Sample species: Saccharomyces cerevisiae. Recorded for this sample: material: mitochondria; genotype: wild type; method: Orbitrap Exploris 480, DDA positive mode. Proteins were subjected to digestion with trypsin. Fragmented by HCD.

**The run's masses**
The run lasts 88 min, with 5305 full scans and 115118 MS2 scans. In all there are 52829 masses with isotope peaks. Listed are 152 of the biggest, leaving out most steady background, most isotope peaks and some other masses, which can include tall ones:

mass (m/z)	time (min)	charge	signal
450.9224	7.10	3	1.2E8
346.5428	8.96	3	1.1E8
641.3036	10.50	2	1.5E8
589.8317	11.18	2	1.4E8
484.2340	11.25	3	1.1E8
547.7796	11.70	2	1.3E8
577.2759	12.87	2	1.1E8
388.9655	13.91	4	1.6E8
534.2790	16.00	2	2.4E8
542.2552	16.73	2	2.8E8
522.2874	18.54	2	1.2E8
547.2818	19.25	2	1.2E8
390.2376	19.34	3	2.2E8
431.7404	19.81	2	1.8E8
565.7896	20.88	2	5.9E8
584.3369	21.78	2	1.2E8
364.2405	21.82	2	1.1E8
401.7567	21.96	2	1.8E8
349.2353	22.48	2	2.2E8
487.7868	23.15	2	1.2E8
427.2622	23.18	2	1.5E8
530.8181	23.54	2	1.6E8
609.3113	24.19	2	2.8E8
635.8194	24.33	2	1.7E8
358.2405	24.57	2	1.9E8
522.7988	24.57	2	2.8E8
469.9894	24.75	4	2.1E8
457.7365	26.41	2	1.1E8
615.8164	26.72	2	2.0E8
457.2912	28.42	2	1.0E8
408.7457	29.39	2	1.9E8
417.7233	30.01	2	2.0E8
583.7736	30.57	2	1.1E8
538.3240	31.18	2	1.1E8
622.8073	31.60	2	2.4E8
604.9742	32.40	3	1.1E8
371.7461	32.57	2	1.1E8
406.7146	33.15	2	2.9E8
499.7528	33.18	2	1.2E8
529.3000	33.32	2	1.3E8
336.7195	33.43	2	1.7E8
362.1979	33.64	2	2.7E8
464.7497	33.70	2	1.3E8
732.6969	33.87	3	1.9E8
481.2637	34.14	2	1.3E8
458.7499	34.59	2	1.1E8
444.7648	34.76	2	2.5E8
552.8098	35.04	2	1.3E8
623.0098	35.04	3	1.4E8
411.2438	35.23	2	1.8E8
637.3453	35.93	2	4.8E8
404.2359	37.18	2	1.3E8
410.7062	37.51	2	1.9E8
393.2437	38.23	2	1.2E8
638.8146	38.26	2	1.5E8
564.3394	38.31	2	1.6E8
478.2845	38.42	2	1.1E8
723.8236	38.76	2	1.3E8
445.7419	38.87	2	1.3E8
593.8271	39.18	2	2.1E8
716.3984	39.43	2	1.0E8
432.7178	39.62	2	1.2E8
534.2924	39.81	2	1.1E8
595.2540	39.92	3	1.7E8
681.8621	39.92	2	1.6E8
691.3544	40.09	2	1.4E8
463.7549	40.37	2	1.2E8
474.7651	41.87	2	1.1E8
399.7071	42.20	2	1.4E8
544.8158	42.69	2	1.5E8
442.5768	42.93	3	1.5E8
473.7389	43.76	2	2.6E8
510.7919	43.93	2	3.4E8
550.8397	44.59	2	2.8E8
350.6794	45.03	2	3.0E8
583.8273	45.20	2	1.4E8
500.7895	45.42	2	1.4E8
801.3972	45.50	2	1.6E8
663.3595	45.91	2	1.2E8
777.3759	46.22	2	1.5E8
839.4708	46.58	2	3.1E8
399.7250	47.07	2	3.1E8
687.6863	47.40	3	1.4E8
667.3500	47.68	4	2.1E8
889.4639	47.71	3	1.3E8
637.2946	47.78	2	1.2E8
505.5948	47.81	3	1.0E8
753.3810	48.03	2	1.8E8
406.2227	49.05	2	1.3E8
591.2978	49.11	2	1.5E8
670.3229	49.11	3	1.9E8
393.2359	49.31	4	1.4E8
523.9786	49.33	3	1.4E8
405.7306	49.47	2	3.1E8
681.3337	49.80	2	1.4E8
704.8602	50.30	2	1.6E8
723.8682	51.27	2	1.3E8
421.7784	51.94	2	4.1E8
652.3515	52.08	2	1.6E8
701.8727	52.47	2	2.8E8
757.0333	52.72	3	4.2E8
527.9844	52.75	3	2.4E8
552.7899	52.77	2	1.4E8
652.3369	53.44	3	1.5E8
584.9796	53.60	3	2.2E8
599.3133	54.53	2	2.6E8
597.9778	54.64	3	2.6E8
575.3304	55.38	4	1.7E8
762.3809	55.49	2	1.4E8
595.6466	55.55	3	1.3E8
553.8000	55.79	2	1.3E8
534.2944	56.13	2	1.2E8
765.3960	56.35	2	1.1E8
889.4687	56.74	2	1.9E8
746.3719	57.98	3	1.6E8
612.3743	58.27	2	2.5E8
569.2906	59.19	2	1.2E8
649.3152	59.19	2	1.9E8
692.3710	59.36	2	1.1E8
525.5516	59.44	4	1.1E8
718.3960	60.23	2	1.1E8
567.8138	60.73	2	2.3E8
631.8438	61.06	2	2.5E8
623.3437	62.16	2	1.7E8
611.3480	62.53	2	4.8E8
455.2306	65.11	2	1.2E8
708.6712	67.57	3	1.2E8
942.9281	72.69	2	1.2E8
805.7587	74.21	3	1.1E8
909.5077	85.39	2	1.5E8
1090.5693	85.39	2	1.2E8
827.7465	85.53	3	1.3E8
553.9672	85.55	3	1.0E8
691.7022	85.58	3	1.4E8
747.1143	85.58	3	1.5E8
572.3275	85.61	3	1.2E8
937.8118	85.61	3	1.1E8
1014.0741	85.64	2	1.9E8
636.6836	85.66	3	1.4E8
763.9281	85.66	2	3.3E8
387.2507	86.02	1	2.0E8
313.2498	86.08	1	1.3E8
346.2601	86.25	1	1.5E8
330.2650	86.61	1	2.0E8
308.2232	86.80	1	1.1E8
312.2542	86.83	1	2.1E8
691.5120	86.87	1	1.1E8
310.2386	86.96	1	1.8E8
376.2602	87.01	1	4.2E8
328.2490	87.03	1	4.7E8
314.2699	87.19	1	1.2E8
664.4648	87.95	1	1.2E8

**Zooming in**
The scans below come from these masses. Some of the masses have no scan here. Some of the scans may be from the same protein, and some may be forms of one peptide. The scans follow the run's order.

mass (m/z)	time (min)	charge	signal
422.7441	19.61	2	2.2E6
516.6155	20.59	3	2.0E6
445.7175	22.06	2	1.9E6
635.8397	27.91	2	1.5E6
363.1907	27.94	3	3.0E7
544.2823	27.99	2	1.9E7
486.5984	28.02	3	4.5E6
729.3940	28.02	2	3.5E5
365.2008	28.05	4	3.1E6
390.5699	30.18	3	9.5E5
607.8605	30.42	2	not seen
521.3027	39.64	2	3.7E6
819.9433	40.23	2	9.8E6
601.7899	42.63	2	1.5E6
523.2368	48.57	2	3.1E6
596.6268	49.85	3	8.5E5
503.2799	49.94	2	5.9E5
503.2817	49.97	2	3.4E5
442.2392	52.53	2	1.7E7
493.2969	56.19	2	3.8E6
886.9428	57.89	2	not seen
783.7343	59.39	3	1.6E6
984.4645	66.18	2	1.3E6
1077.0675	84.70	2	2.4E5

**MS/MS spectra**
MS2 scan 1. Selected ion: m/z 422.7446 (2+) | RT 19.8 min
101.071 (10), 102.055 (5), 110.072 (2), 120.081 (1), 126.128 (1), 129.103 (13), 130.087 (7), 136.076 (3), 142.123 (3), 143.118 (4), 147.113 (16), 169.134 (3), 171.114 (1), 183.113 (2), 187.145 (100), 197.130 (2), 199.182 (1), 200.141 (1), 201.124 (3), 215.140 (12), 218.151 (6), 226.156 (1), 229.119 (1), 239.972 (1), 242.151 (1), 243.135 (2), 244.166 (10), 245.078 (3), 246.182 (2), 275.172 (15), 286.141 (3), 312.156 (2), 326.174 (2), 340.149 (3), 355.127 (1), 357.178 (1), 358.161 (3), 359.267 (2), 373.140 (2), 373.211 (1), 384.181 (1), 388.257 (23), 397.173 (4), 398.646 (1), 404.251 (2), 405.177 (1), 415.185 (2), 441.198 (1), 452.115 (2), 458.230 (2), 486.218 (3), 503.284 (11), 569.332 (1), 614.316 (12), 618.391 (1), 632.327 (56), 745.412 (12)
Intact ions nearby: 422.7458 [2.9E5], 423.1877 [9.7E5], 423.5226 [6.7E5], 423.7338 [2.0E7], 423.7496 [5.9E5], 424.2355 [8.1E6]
Peptide call: ENEILVK
Confidence in the match: likely
Protein: Small ribosomal subunit protein uS14m (MRP2, P10663), if the peptide is right
Annotation:
  147.113 y1
  246.182 y2
  359.267 y3
  373.140 b3
  486.218 b4
  129.103 y1-H2O
  130.087 y1-NH3
  355.127 b3-H2O
  102.055 a1
  458.230 a4
Probable second peptide in the scan: TLEDLGAK, 2+, precursor 423.73. Ions: b2 215.140, y2 218.151, y3 275.172, y4 388.257, y5 503.284, y6 632.327, y7 745.412

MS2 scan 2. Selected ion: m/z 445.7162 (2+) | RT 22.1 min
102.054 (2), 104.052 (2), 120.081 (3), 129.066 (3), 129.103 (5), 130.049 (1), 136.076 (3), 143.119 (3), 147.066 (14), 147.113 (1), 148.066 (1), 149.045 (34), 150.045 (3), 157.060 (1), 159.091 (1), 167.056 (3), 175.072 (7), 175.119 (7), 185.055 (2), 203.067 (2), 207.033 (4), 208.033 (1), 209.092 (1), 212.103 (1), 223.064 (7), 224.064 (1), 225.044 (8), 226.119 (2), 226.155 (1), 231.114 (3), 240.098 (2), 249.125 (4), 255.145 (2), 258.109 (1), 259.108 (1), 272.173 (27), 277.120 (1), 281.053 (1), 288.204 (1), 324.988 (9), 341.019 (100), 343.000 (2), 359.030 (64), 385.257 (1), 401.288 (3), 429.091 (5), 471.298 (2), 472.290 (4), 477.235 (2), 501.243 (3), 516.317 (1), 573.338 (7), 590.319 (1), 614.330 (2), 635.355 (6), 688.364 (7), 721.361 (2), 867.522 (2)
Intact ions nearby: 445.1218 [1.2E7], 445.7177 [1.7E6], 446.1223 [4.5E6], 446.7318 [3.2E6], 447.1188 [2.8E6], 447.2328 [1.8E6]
Peptide call: DSDGDILR
Confidence in the match: very likely
Protein: Large ribosomal subunit protein mL43 (MRPL51, Q06090)
Annotation:
  175.119 y1
  288.204 y2
  401.288 y3
  516.317 y4
  573.338 y5
  688.364 y6
  203.067 b2
  185.055 b2-H2O
  175.072 a2

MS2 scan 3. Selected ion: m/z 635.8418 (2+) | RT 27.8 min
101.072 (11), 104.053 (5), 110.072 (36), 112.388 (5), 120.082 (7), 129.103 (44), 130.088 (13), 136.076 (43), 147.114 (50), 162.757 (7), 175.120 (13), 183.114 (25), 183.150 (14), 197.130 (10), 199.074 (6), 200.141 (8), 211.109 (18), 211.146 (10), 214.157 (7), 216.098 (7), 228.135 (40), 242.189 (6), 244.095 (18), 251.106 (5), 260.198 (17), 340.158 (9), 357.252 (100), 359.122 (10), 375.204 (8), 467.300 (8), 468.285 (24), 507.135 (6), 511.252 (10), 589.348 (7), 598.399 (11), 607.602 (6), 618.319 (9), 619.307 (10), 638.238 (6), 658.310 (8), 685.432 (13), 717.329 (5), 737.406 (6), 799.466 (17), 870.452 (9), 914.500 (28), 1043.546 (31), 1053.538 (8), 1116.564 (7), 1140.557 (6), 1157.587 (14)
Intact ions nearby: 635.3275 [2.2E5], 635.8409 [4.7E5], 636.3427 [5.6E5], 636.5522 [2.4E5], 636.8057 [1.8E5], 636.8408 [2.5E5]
Peptide call: LNEDNSLQPLK
Confidence in the match: very likely
Protein: Probable NADPH:adrenodoxin oxidoreductase, mitochondrial (ARH1, P48360)
Annotation:
  147.114 y1
  260.198 y2
  357.252 y3
  598.399 y5
  685.432 y6
  799.466 y7
  914.500 y8
  1043.546 y9
  1157.587 y10
  228.135 b2
  129.103 y1-H2O
  130.088 y1-NH3
  242.189 y2-H2O
  467.300 y4-H2O
  468.285 y4-NH3
  1140.557 y10-NH3
  211.109 b2-NH3
  200.141 a2
  183.150 internal PL-CO
  211.146 internal PL
  216.098 internal NE-CO
  244.095 internal NE
  359.122 internal NED
  101.072 imm(Q)

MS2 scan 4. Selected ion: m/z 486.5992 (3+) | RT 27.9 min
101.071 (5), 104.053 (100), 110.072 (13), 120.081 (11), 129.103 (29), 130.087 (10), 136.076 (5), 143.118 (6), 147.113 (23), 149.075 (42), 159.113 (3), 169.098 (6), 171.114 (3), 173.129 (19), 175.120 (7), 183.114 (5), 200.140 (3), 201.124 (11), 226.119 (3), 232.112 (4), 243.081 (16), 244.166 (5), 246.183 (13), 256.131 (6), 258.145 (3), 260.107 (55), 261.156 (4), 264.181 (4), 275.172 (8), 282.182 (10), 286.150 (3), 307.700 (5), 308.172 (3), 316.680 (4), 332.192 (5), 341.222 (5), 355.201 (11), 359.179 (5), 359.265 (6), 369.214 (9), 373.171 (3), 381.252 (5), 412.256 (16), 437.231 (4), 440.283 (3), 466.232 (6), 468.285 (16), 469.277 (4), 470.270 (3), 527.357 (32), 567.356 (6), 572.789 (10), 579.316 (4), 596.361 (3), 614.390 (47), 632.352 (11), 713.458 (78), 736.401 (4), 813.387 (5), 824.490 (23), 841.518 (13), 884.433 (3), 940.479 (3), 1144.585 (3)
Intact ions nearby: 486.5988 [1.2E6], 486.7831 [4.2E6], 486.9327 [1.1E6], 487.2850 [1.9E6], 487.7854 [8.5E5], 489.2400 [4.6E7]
Peptide call: LSIGFDKDHIANK
Confidence in the match: very likely
Protein: Probable NADPH:adrenodoxin oxidoreductase, mitochondrial (ARH1, P48360)
Annotation:
  147.113 y1
  261.156 y2
  332.192 y3
  940.479 y8
  1144.585 y10
  572.789 y10^2
  201.124 b2
  129.103 y1-H2O
  130.087 y1-NH3
  183.114 b2-H2O
  173.129 a2
  110.072 imm(H)
  120.081 imm(F)
Probable second peptide in the scan: MQVSPAIVK, 2+, precursor 486.78. Ions: y2 246.183, b2 260.107, b3 359.179, y3 359.265, y5 527.357, y6 614.390, y7 713.458, y8 841.518

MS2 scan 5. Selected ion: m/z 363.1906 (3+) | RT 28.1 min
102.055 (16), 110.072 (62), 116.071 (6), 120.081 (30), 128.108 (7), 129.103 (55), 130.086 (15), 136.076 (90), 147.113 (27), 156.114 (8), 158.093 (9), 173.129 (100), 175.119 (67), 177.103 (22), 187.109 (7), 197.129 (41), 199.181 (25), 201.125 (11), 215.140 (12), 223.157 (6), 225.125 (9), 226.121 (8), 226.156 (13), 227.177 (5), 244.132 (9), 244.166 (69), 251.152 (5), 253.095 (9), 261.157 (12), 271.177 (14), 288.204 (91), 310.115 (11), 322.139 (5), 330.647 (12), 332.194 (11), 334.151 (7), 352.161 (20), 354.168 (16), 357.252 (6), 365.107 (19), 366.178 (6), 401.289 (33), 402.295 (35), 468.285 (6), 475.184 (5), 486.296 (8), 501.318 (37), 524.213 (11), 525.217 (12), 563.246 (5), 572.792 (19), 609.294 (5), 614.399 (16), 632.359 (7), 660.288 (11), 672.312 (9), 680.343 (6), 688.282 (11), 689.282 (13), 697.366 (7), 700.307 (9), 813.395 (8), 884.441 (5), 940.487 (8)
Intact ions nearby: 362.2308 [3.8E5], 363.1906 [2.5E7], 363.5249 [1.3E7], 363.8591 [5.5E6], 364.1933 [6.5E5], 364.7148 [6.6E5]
Against scan 4, this peptide measures about 370.23 Da lighter. Recurring here: that scan's y1, y2, y3 and y8.
Peptide call: FDKDHIANK
Confidence in the match: very likely
Protein: Probable NADPH:adrenodoxin oxidoreductase, mitochondrial (ARH1, P48360)
Annotation:
  147.113 y1
  261.157 y2
  332.194 y3
  697.366 y6
  940.487 y8
  129.103 y1-H2O
  130.086 y1-NH3
  244.132 y2-NH3
  680.343 y6-NH3
  110.072 imm(H)
  120.081 imm(F)

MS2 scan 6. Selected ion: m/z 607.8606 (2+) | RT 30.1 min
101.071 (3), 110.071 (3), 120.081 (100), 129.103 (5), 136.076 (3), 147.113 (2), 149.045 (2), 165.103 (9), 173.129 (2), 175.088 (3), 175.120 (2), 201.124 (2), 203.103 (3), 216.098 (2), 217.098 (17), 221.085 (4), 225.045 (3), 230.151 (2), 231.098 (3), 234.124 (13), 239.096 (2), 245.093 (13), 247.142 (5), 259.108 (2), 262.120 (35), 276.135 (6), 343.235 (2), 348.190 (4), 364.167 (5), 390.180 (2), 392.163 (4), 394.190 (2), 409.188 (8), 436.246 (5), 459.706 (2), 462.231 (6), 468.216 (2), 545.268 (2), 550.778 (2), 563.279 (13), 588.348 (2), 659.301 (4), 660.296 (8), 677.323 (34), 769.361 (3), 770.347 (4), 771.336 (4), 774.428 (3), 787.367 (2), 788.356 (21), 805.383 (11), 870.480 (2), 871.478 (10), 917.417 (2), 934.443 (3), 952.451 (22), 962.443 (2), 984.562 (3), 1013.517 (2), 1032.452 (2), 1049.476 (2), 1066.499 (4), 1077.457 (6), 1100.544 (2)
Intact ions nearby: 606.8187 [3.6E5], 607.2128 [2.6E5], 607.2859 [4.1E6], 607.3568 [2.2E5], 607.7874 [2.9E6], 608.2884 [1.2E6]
Peptide call: no peptide assigned

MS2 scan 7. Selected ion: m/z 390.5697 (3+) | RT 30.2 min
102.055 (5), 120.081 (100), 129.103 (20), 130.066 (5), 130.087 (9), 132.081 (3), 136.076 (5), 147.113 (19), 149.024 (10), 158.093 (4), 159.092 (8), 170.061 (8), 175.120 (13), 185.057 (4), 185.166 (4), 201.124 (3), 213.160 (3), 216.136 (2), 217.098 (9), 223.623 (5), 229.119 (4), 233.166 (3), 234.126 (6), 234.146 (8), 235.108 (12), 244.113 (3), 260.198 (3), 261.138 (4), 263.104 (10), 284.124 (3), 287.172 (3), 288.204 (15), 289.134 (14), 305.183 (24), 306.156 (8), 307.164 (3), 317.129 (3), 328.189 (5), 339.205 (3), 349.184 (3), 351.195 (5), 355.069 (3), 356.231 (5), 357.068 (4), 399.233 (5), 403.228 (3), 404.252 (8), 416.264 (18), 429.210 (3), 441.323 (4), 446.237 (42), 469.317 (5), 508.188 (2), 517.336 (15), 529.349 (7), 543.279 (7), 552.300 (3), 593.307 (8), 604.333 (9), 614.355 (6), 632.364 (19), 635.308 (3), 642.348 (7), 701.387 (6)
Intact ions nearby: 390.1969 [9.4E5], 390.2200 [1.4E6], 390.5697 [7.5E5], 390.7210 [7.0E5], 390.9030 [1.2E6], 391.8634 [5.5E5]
Peptide call: KLNIPGELGTK
Confidence in the match: near certain
Protein: Probable NADPH:adrenodoxin oxidoreductase, mitochondrial (ARH1, P48360)
Annotation:
  147.113 y1
  305.183 y3
  604.333 y6
  701.387 y7
  351.195 y7^2
  356.231 b3
  469.317 b4
  129.103 y1-H2O
  130.087 y1-NH3
  287.172 y3-H2O
  201.124 y4-NH3^2
  339.205 b3-NH3
  441.323 a4
  102.055 imm(E)

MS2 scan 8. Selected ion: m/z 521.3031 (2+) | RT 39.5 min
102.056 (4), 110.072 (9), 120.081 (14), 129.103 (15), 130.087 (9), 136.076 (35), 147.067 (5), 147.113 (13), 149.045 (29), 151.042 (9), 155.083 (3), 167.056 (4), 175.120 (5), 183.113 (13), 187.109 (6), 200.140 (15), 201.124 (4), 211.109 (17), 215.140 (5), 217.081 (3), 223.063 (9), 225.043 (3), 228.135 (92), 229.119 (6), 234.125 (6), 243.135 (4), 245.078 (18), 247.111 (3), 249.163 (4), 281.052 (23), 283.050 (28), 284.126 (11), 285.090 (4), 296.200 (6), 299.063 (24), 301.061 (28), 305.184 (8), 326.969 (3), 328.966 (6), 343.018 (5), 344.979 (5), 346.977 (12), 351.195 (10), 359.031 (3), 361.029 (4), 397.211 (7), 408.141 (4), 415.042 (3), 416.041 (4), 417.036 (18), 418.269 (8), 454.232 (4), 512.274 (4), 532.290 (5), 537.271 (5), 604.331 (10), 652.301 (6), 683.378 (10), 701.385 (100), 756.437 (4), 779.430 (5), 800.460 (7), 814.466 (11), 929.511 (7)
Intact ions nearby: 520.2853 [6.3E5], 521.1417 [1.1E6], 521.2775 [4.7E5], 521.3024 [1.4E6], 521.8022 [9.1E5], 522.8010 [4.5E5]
Relative to scan 7, the neutral mass is about 128.10 Da lighter. Shared peaks include that scan's y1, y3, y6, y7 and y7^2. Shifted by that mass: scan 7's b3 to 228.135 (b2 here).
Peptide call: LNIPGELGTK
Confidence in the match: near certain
Protein: Probable NADPH:adrenodoxin oxidoreductase, mitochondrial (ARH1, P48360)
Annotation:
  147.113 y1
  305.184 y3
  418.269 y4
  604.331 y6
  701.385 y7
  351.195 y7^2
  814.466 y8
  228.135 b2
  129.103 y1-H2O
  130.087 y1-NH3
  683.378 y7-H2O
  211.109 b2-NH3
  200.140 a2
  284.126 internal PGE
  397.211 internal IPGE
  454.232 internal PGELG
  102.056 imm(E)

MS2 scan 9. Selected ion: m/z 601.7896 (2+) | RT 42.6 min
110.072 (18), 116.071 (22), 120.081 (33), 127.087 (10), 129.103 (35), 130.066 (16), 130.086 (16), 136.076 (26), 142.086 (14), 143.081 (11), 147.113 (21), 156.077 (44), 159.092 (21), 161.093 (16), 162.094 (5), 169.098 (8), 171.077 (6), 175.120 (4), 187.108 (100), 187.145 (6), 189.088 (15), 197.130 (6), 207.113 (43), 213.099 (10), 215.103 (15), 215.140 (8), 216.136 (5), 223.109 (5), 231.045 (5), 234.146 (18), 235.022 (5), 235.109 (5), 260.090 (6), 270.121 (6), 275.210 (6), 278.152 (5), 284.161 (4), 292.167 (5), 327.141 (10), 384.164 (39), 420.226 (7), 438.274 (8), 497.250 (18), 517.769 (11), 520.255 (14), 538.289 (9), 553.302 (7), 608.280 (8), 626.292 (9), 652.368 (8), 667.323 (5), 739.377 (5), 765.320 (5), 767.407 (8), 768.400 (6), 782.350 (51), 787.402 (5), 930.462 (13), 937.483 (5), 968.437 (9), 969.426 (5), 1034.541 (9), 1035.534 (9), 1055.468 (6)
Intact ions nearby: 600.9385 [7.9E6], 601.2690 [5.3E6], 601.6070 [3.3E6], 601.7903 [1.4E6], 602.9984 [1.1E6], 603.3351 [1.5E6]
Peptide call: RFTDFDWSK at M+1
Confidence in the match: near certain
Protein: Probable NADPH:adrenodoxin oxidoreductase, mitochondrial (ARH1, P48360)
Annotation:
  147.113 y1
  234.146 y2
  420.226 y3
  520.255 b4
  667.323 b5
  782.350 b6
  968.437 b7
  1055.468 b8
  129.103 y1-H2O
  130.086 y1-NH3
  216.136 y2-H2O
  765.320 b6-NH3
  120.081 imm(F)
  159.092 imm(W)

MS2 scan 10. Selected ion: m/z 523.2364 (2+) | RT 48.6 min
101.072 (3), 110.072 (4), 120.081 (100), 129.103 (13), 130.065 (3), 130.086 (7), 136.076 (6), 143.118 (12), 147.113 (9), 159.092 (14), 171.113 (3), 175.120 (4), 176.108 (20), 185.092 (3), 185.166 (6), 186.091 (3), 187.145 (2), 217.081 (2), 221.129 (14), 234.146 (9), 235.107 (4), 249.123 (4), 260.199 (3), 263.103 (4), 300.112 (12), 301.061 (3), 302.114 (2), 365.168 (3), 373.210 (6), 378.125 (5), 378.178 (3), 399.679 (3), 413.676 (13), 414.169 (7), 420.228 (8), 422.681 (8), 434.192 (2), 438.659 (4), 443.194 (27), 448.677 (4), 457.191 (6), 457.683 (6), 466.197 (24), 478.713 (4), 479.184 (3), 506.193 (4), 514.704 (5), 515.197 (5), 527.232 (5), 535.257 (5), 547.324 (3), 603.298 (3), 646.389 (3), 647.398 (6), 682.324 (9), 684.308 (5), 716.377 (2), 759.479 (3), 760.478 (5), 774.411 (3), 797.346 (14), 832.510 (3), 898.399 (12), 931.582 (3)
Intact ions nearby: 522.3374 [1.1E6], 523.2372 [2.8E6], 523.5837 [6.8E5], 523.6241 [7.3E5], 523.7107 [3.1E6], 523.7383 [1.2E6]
Peptide call: FTDFDWSK
Confidence in the match: near certain
Protein: Probable NADPH:adrenodoxin oxidoreductase, mitochondrial (ARH1, P48360)
Annotation:
  147.113 y1
  234.146 y2
  420.228 y3
  535.257 y4
  682.324 y5
  797.346 y6
  898.399 y7
  249.123 b2
  129.103 y1-H2O
  130.086 y1-NH3
  221.129 a2
  217.081 internal TD
  235.107 internal DF-CO
  263.103 internal DF
  302.114 internal DW
  479.184 internal TDFD
  120.081 imm(F)
  159.092 imm(W)

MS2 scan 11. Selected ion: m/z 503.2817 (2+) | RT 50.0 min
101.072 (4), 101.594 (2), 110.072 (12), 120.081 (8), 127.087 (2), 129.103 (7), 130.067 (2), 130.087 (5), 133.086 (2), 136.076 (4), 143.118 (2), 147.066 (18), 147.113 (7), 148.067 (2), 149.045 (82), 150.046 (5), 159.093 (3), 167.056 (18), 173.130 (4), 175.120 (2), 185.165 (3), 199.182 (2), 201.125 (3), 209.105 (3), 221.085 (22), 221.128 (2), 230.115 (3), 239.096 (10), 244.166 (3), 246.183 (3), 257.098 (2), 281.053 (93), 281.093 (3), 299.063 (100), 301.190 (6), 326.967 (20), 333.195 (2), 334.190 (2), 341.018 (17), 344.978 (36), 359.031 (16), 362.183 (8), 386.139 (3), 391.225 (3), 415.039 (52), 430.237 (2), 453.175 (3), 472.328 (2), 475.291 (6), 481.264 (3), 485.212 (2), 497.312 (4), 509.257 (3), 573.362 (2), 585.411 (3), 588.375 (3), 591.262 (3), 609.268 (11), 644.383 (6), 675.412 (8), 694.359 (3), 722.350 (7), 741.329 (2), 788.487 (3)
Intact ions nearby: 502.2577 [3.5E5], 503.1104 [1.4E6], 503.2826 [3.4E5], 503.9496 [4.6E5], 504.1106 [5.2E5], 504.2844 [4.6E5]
Peptide call: [Gln->pyro-Glu]-QLHFPVGPK
Confidence in the match: very likely
Protein: Membrane-anchored lipid-binding protein LAM6 (LAM6, Q08001)
Annotation:
  147.113 y1
  244.166 y2
  301.190 y3
  497.312 y5
  644.383 y6
  391.225 y7^2
  362.183 b3
  509.257 b4
  430.237 b8^2
  129.103 y1-H2O
  130.087 y1-NH3
  334.190 a3
  101.072 imm(Q)
  110.072 imm(H)
  120.081 imm(F)

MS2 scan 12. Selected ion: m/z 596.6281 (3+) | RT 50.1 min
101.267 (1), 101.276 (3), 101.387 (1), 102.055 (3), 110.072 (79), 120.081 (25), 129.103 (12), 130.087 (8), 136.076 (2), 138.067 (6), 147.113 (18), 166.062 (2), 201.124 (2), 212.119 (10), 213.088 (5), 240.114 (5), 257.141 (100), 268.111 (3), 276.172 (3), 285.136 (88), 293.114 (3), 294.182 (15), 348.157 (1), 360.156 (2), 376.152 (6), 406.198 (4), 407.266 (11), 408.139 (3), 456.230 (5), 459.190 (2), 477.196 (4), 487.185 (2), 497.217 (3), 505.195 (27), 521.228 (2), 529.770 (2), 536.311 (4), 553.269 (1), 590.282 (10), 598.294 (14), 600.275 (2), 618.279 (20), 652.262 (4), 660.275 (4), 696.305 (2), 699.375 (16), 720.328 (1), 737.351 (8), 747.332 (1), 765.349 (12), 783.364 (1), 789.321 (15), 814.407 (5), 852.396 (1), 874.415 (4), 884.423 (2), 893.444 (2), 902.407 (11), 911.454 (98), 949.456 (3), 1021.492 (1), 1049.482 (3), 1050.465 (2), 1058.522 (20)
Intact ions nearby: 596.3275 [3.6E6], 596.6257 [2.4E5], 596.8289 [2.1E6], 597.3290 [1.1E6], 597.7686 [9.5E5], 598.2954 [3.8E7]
Peptide call: KFAMDHFPDYELFK
Confidence in the match: very likely
Protein: Citrate synthase, peroxisomal (CIT2, P08679)
Annotation:
  147.113 y1
  294.182 y2
  407.266 y3
  536.311 y4
  699.375 y5
  814.407 y6
  911.454 y7
  456.230 y7^2
  1058.522 y8
  529.770 y8^2
  598.294 y9^2
  276.172 b2
  129.103 y1-H2O
  130.087 y1-NH3
  893.444 y7-H2O
  213.088 internal PD
  257.141 internal HF-CO
  285.136 internal HF
  293.114 internal YE
  360.156 internal FPD
  376.152 internal PDY
  406.198 internal YEL
  408.139 internal DYE
  497.217 internal DHFP
  505.195 internal PDYE
  521.228 internal DYEL
  553.269 internal YELF
  618.279 internal PDYEL
  765.349 internal PDYELF
  102.055 imm(E)
  110.072 imm(H)
  120.081 imm(F)
  136.076 imm(Y)

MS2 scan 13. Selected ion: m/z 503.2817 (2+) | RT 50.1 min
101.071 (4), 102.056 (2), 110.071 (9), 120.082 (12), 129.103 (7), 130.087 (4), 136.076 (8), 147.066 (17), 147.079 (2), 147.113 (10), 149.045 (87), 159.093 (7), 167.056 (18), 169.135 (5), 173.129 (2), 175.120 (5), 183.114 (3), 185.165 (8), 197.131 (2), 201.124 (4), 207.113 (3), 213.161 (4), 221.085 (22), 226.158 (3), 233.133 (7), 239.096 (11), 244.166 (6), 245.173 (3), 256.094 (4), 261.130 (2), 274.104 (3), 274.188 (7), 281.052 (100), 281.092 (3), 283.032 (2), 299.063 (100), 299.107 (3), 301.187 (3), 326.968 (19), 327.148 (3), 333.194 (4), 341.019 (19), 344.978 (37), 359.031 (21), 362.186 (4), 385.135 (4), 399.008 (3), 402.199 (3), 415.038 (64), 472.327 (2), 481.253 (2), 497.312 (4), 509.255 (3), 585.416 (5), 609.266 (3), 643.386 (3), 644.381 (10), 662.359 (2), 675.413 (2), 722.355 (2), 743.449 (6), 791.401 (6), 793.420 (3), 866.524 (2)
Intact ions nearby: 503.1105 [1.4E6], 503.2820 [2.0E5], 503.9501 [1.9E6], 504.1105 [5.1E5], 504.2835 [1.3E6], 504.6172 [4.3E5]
The same precursor as scan 11 and at about the same time. The peaks in common include scan 11's b3, b4, y1, y2, y3, y5 and y6.
Peptide call: [Gln->pyro-Glu]-QLHFPVGPK
Confidence in the match: very likely
Protein: Membrane-anchored lipid-binding protein LAM6 (LAM6, Q08001)
Annotation:
  147.113 y1
  244.166 y2
  301.187 y3
  497.312 y5
  644.381 y6
  362.186 b3
  509.255 b4
  129.103 y1-H2O
  130.087 y1-NH3
  226.158 y2-H2O
  207.113 b2-H2O
  197.131 a2
  101.071 imm(Q)
  110.071 imm(H)
  120.082 imm(F)

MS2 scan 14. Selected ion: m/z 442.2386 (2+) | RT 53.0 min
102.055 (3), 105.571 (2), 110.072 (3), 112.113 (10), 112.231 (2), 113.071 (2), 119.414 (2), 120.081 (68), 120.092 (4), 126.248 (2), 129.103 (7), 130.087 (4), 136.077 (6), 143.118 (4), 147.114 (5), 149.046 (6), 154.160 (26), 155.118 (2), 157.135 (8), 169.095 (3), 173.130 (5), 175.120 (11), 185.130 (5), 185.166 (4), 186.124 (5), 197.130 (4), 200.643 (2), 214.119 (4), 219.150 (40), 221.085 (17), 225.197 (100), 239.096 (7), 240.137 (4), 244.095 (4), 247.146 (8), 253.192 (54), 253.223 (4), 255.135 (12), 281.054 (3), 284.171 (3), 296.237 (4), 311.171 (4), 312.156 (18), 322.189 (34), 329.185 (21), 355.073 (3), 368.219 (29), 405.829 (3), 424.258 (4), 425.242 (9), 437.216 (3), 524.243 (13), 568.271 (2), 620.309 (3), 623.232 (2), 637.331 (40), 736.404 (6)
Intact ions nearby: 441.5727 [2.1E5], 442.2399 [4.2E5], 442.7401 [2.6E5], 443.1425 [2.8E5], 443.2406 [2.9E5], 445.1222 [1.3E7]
Peptide call: FVLSDFR
Confidence in the match: near certain
Protein: Small ribosomal subunit protein uS14m (MRP2, P10663)
Annotation:
  175.120 y1
  322.189 y2
  437.216 y3
  524.243 y4
  637.331 y5
  736.404 y6
  247.146 b2
  620.309 y5-NH3
  219.150 a2
  120.081 imm(F)

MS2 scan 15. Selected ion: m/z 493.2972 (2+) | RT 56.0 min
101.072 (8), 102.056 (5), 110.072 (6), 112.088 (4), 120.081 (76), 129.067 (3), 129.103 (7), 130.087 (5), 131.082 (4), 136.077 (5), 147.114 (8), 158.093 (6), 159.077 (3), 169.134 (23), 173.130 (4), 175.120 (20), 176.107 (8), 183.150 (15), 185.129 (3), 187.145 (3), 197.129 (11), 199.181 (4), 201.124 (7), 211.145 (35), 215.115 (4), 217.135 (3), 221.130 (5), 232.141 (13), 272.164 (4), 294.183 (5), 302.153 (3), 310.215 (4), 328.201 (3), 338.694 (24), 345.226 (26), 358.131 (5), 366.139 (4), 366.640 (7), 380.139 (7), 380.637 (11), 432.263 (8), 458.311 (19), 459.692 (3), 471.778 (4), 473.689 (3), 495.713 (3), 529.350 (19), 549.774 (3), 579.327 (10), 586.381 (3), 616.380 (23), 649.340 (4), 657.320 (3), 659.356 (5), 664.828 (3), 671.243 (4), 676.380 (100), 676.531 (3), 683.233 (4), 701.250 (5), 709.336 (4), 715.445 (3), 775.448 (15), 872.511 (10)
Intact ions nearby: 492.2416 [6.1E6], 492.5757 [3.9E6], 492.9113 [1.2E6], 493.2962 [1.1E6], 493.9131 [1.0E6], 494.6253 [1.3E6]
Peptide call: LPVPFGLSR
Confidence in the match: near certain
Protein: Probable NADPH:adrenodoxin oxidoreductase, mitochondrial (ARH1, P48360)
Annotation:
  175.120 y1
  432.263 y4
  579.327 y5
  676.380 y6
  338.694 y6^2
  775.448 y7
  872.511 y8
  211.145 b2
  310.215 b3
  158.093 y1-NH3
  659.356 y6-NH3
  183.150 a2
  169.134 internal PV-CO
  173.130 internal LS-CO
  197.129 internal PV
  201.124 internal LS
  294.183 internal PVP
  302.153 internal PFG
  112.088 imm(R-NH3)
  120.081 imm(F)

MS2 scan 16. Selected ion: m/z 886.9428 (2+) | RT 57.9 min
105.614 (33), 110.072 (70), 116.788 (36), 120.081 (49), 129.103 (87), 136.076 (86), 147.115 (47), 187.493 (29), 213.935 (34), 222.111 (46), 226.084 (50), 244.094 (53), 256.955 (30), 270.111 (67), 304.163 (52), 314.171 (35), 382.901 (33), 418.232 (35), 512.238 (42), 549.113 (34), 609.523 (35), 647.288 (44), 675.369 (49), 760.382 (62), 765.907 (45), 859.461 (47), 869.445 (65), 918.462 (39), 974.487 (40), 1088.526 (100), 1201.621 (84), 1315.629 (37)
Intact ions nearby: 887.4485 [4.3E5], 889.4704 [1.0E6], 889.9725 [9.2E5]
Peptide call: ENLTNINDVLEVDER
Confidence in the match: near certain
Protein: Membrane-anchored lipid-binding protein LAM6 (LAM6, Q08001)
Annotation:
  304.163 y2
  647.288 y5
  760.382 y6
  859.461 y7
  974.487 y8
  1088.526 y9
  1201.621 y10
  1315.629 y11
  244.094 b2
  226.084 b2-H2O

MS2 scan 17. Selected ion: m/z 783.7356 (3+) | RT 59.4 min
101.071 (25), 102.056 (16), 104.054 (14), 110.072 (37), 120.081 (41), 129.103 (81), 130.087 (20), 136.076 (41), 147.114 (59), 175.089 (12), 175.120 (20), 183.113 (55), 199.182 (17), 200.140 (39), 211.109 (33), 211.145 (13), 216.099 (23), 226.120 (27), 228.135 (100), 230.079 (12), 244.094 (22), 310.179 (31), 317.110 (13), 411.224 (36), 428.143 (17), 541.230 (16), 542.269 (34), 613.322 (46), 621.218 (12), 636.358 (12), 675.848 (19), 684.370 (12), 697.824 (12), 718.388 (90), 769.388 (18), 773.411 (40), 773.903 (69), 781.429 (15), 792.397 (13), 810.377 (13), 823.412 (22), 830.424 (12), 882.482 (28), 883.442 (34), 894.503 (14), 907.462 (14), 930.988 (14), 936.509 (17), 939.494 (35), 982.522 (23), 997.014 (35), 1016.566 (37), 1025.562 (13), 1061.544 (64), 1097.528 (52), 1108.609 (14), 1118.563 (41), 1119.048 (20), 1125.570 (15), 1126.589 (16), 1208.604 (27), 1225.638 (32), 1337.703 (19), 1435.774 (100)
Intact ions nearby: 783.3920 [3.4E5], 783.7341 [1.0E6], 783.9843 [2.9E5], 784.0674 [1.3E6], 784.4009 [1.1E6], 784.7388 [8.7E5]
Against scan 3, this peptide measures about 1078.52 Da heavier. Shared peaks include scan 3's b2 and y1. Shifted by that mass: scan 3's y3 to 1435.774 (y12 here).
Peptide call: LNEDNSLQPLKDVNNIMTYK
Confidence in the match: near certain
Protein: Probable NADPH:adrenodoxin oxidoreductase, mitochondrial (ARH1, P48360)
Annotation:
  147.114 y1
  310.179 y2
  411.224 y3
  542.269 y4
  769.388 y6
  883.442 y7
  982.522 y8
  1097.528 y9
  1225.638 y10
  613.322 y10^2
  1435.774 y12
  718.388 y12^2
  882.482 y15^2
  939.494 y16^2
  997.014 y17^2
  1061.544 y18^2
  1118.563 y19^2
  228.135 b2
  129.103 y1-H2O
  130.087 y1-NH3
  1208.604 y10-NH3
  773.411 y13-H2O^2
  773.903 y13-NH3^2
  930.988 y16-NH3^2
  211.109 b2-NH3
  675.848 b12-NH3^2
  200.140 a2
  211.145 internal PL
  216.099 internal NE-CO
  226.120 internal QP
  230.079 internal DN
  244.094 internal NE
  317.110 internal DNS
  101.071 imm(Q)
  102.056 imm(E)
  104.054 imm(M)
  136.076 imm(Y)

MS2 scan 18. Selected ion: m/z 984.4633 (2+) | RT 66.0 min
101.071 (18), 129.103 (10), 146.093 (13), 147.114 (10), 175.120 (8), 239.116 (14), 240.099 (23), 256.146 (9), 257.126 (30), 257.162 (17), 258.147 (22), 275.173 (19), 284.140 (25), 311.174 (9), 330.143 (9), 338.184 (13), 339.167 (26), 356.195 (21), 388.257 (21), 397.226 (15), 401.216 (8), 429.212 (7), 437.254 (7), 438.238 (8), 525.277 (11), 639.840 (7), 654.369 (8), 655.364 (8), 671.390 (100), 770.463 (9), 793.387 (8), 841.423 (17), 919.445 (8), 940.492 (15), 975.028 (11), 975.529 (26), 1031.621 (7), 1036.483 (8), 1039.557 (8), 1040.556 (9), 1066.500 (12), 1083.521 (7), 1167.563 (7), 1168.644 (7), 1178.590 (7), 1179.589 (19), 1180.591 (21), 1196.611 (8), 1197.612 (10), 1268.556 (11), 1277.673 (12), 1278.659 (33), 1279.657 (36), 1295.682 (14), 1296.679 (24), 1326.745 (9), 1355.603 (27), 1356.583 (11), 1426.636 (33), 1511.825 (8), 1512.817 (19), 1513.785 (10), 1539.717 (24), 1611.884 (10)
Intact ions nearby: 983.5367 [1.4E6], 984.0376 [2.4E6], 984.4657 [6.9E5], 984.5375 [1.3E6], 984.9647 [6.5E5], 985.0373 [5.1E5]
Peptide call: GSQGVIASTMQDAFEVGDR
Confidence in the match: very likely
Protein: Probable NADPH:adrenodoxin oxidoreductase, mitochondrial (ARH1, P48360)
Annotation:
  175.120 y1
  793.387 y7
  1036.483 y9
  1268.556 y11
  1355.603 y12
  1426.636 y13
  1539.717 y14
  330.143 b4
  429.212 b5
  525.277 b6-NH3
  401.216 a5
  101.071 imm(Q)

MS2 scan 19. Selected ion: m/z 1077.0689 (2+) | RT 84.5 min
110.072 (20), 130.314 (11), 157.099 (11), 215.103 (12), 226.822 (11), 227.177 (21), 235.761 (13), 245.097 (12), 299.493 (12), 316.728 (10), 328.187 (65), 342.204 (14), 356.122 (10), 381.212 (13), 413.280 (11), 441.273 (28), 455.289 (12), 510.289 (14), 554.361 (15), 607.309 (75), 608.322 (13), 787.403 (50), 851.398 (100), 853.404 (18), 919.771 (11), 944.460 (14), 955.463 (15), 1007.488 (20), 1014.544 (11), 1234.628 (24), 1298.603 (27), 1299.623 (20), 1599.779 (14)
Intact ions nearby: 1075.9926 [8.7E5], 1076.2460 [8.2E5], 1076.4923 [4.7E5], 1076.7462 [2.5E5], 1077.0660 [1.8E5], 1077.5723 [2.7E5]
Peptide call: VDLLITSLGYAGVPM[Oxidation]PEFSK
Confidence in the match: very likely
Protein: Probable NADPH:adrenodoxin oxidoreductase, mitochondrial (ARH1, P48360)
Annotation:
  381.212 y3
  607.309 y5
  851.398 y7
  1007.488 y9
  1298.603 y12
  1599.779 y15
  215.103 b2
  328.187 b3
  441.273 b4
  554.361 b5
  787.403 y7-CH4SO
  157.099 internal GV
  227.177 internal LL
  245.097 internal PM[Oxidation]
  342.204 internal DLL
  455.289 internal DLLI

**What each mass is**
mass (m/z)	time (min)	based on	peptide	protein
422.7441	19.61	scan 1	ENEILVK (uncertain)	MRP2, if the peptide is right
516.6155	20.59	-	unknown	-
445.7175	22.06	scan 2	DSDGDILR	MRPL51
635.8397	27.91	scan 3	LNEDNSLQPLK	ARH1
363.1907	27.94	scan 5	FDKDHIANK	ARH1
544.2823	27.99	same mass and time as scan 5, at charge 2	FDKDHIANK	ARH1
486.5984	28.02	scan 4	LSIGFDKDHIANK	ARH1
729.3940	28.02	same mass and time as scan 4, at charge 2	LSIGFDKDHIANK	ARH1
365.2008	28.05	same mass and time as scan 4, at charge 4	LSIGFDKDHIANK	ARH1
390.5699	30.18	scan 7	KLNIPGELGTK	ARH1
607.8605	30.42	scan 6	unknown	-
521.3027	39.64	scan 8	LNIPGELGTK	ARH1
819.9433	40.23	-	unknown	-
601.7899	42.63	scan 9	RFTDFDWSK at M+1	ARH1
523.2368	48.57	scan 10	FTDFDWSK	ARH1
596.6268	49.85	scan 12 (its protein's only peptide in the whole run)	KFAMDHFPDYELFK	CIT2 (rests on one peptide)
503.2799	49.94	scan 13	[Gln->pyro-Glu]-QLHFPVGPK	LAM6
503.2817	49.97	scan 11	[Gln->pyro-Glu]-QLHFPVGPK	LAM6
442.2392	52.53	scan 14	FVLSDFR	MRP2
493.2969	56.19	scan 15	LPVPFGLSR	ARH1
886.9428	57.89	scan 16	ENLTNINDVLEVDER	LAM6
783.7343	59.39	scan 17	LNEDNSLQPLKDVNNIMTYK	ARH1
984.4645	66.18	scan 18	GSQGVIASTMQDAFEVGDR	ARH1
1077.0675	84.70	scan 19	VDLLITSLGYAGVPM[Oxidation]PEFSK	ARH1

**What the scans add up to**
- Scans 3, 4, 5, 7, 8, 9, 10, 15, 17, 18 and 19: 11 peptides of Probable NADPH:adrenodoxin oxidoreductase, mitochondrial (ARH1, P48360). These scans cover residues 50-58, 127-137, 160-168, 335-387 and 411-429 of its 493 residues.
- Scans 11, 13 and 16: 2 peptides of Membrane-anchored lipid-binding protein LAM6 (LAM6, Q08001). These scans cover residues 268-282 and 468-476 of its 693 residues.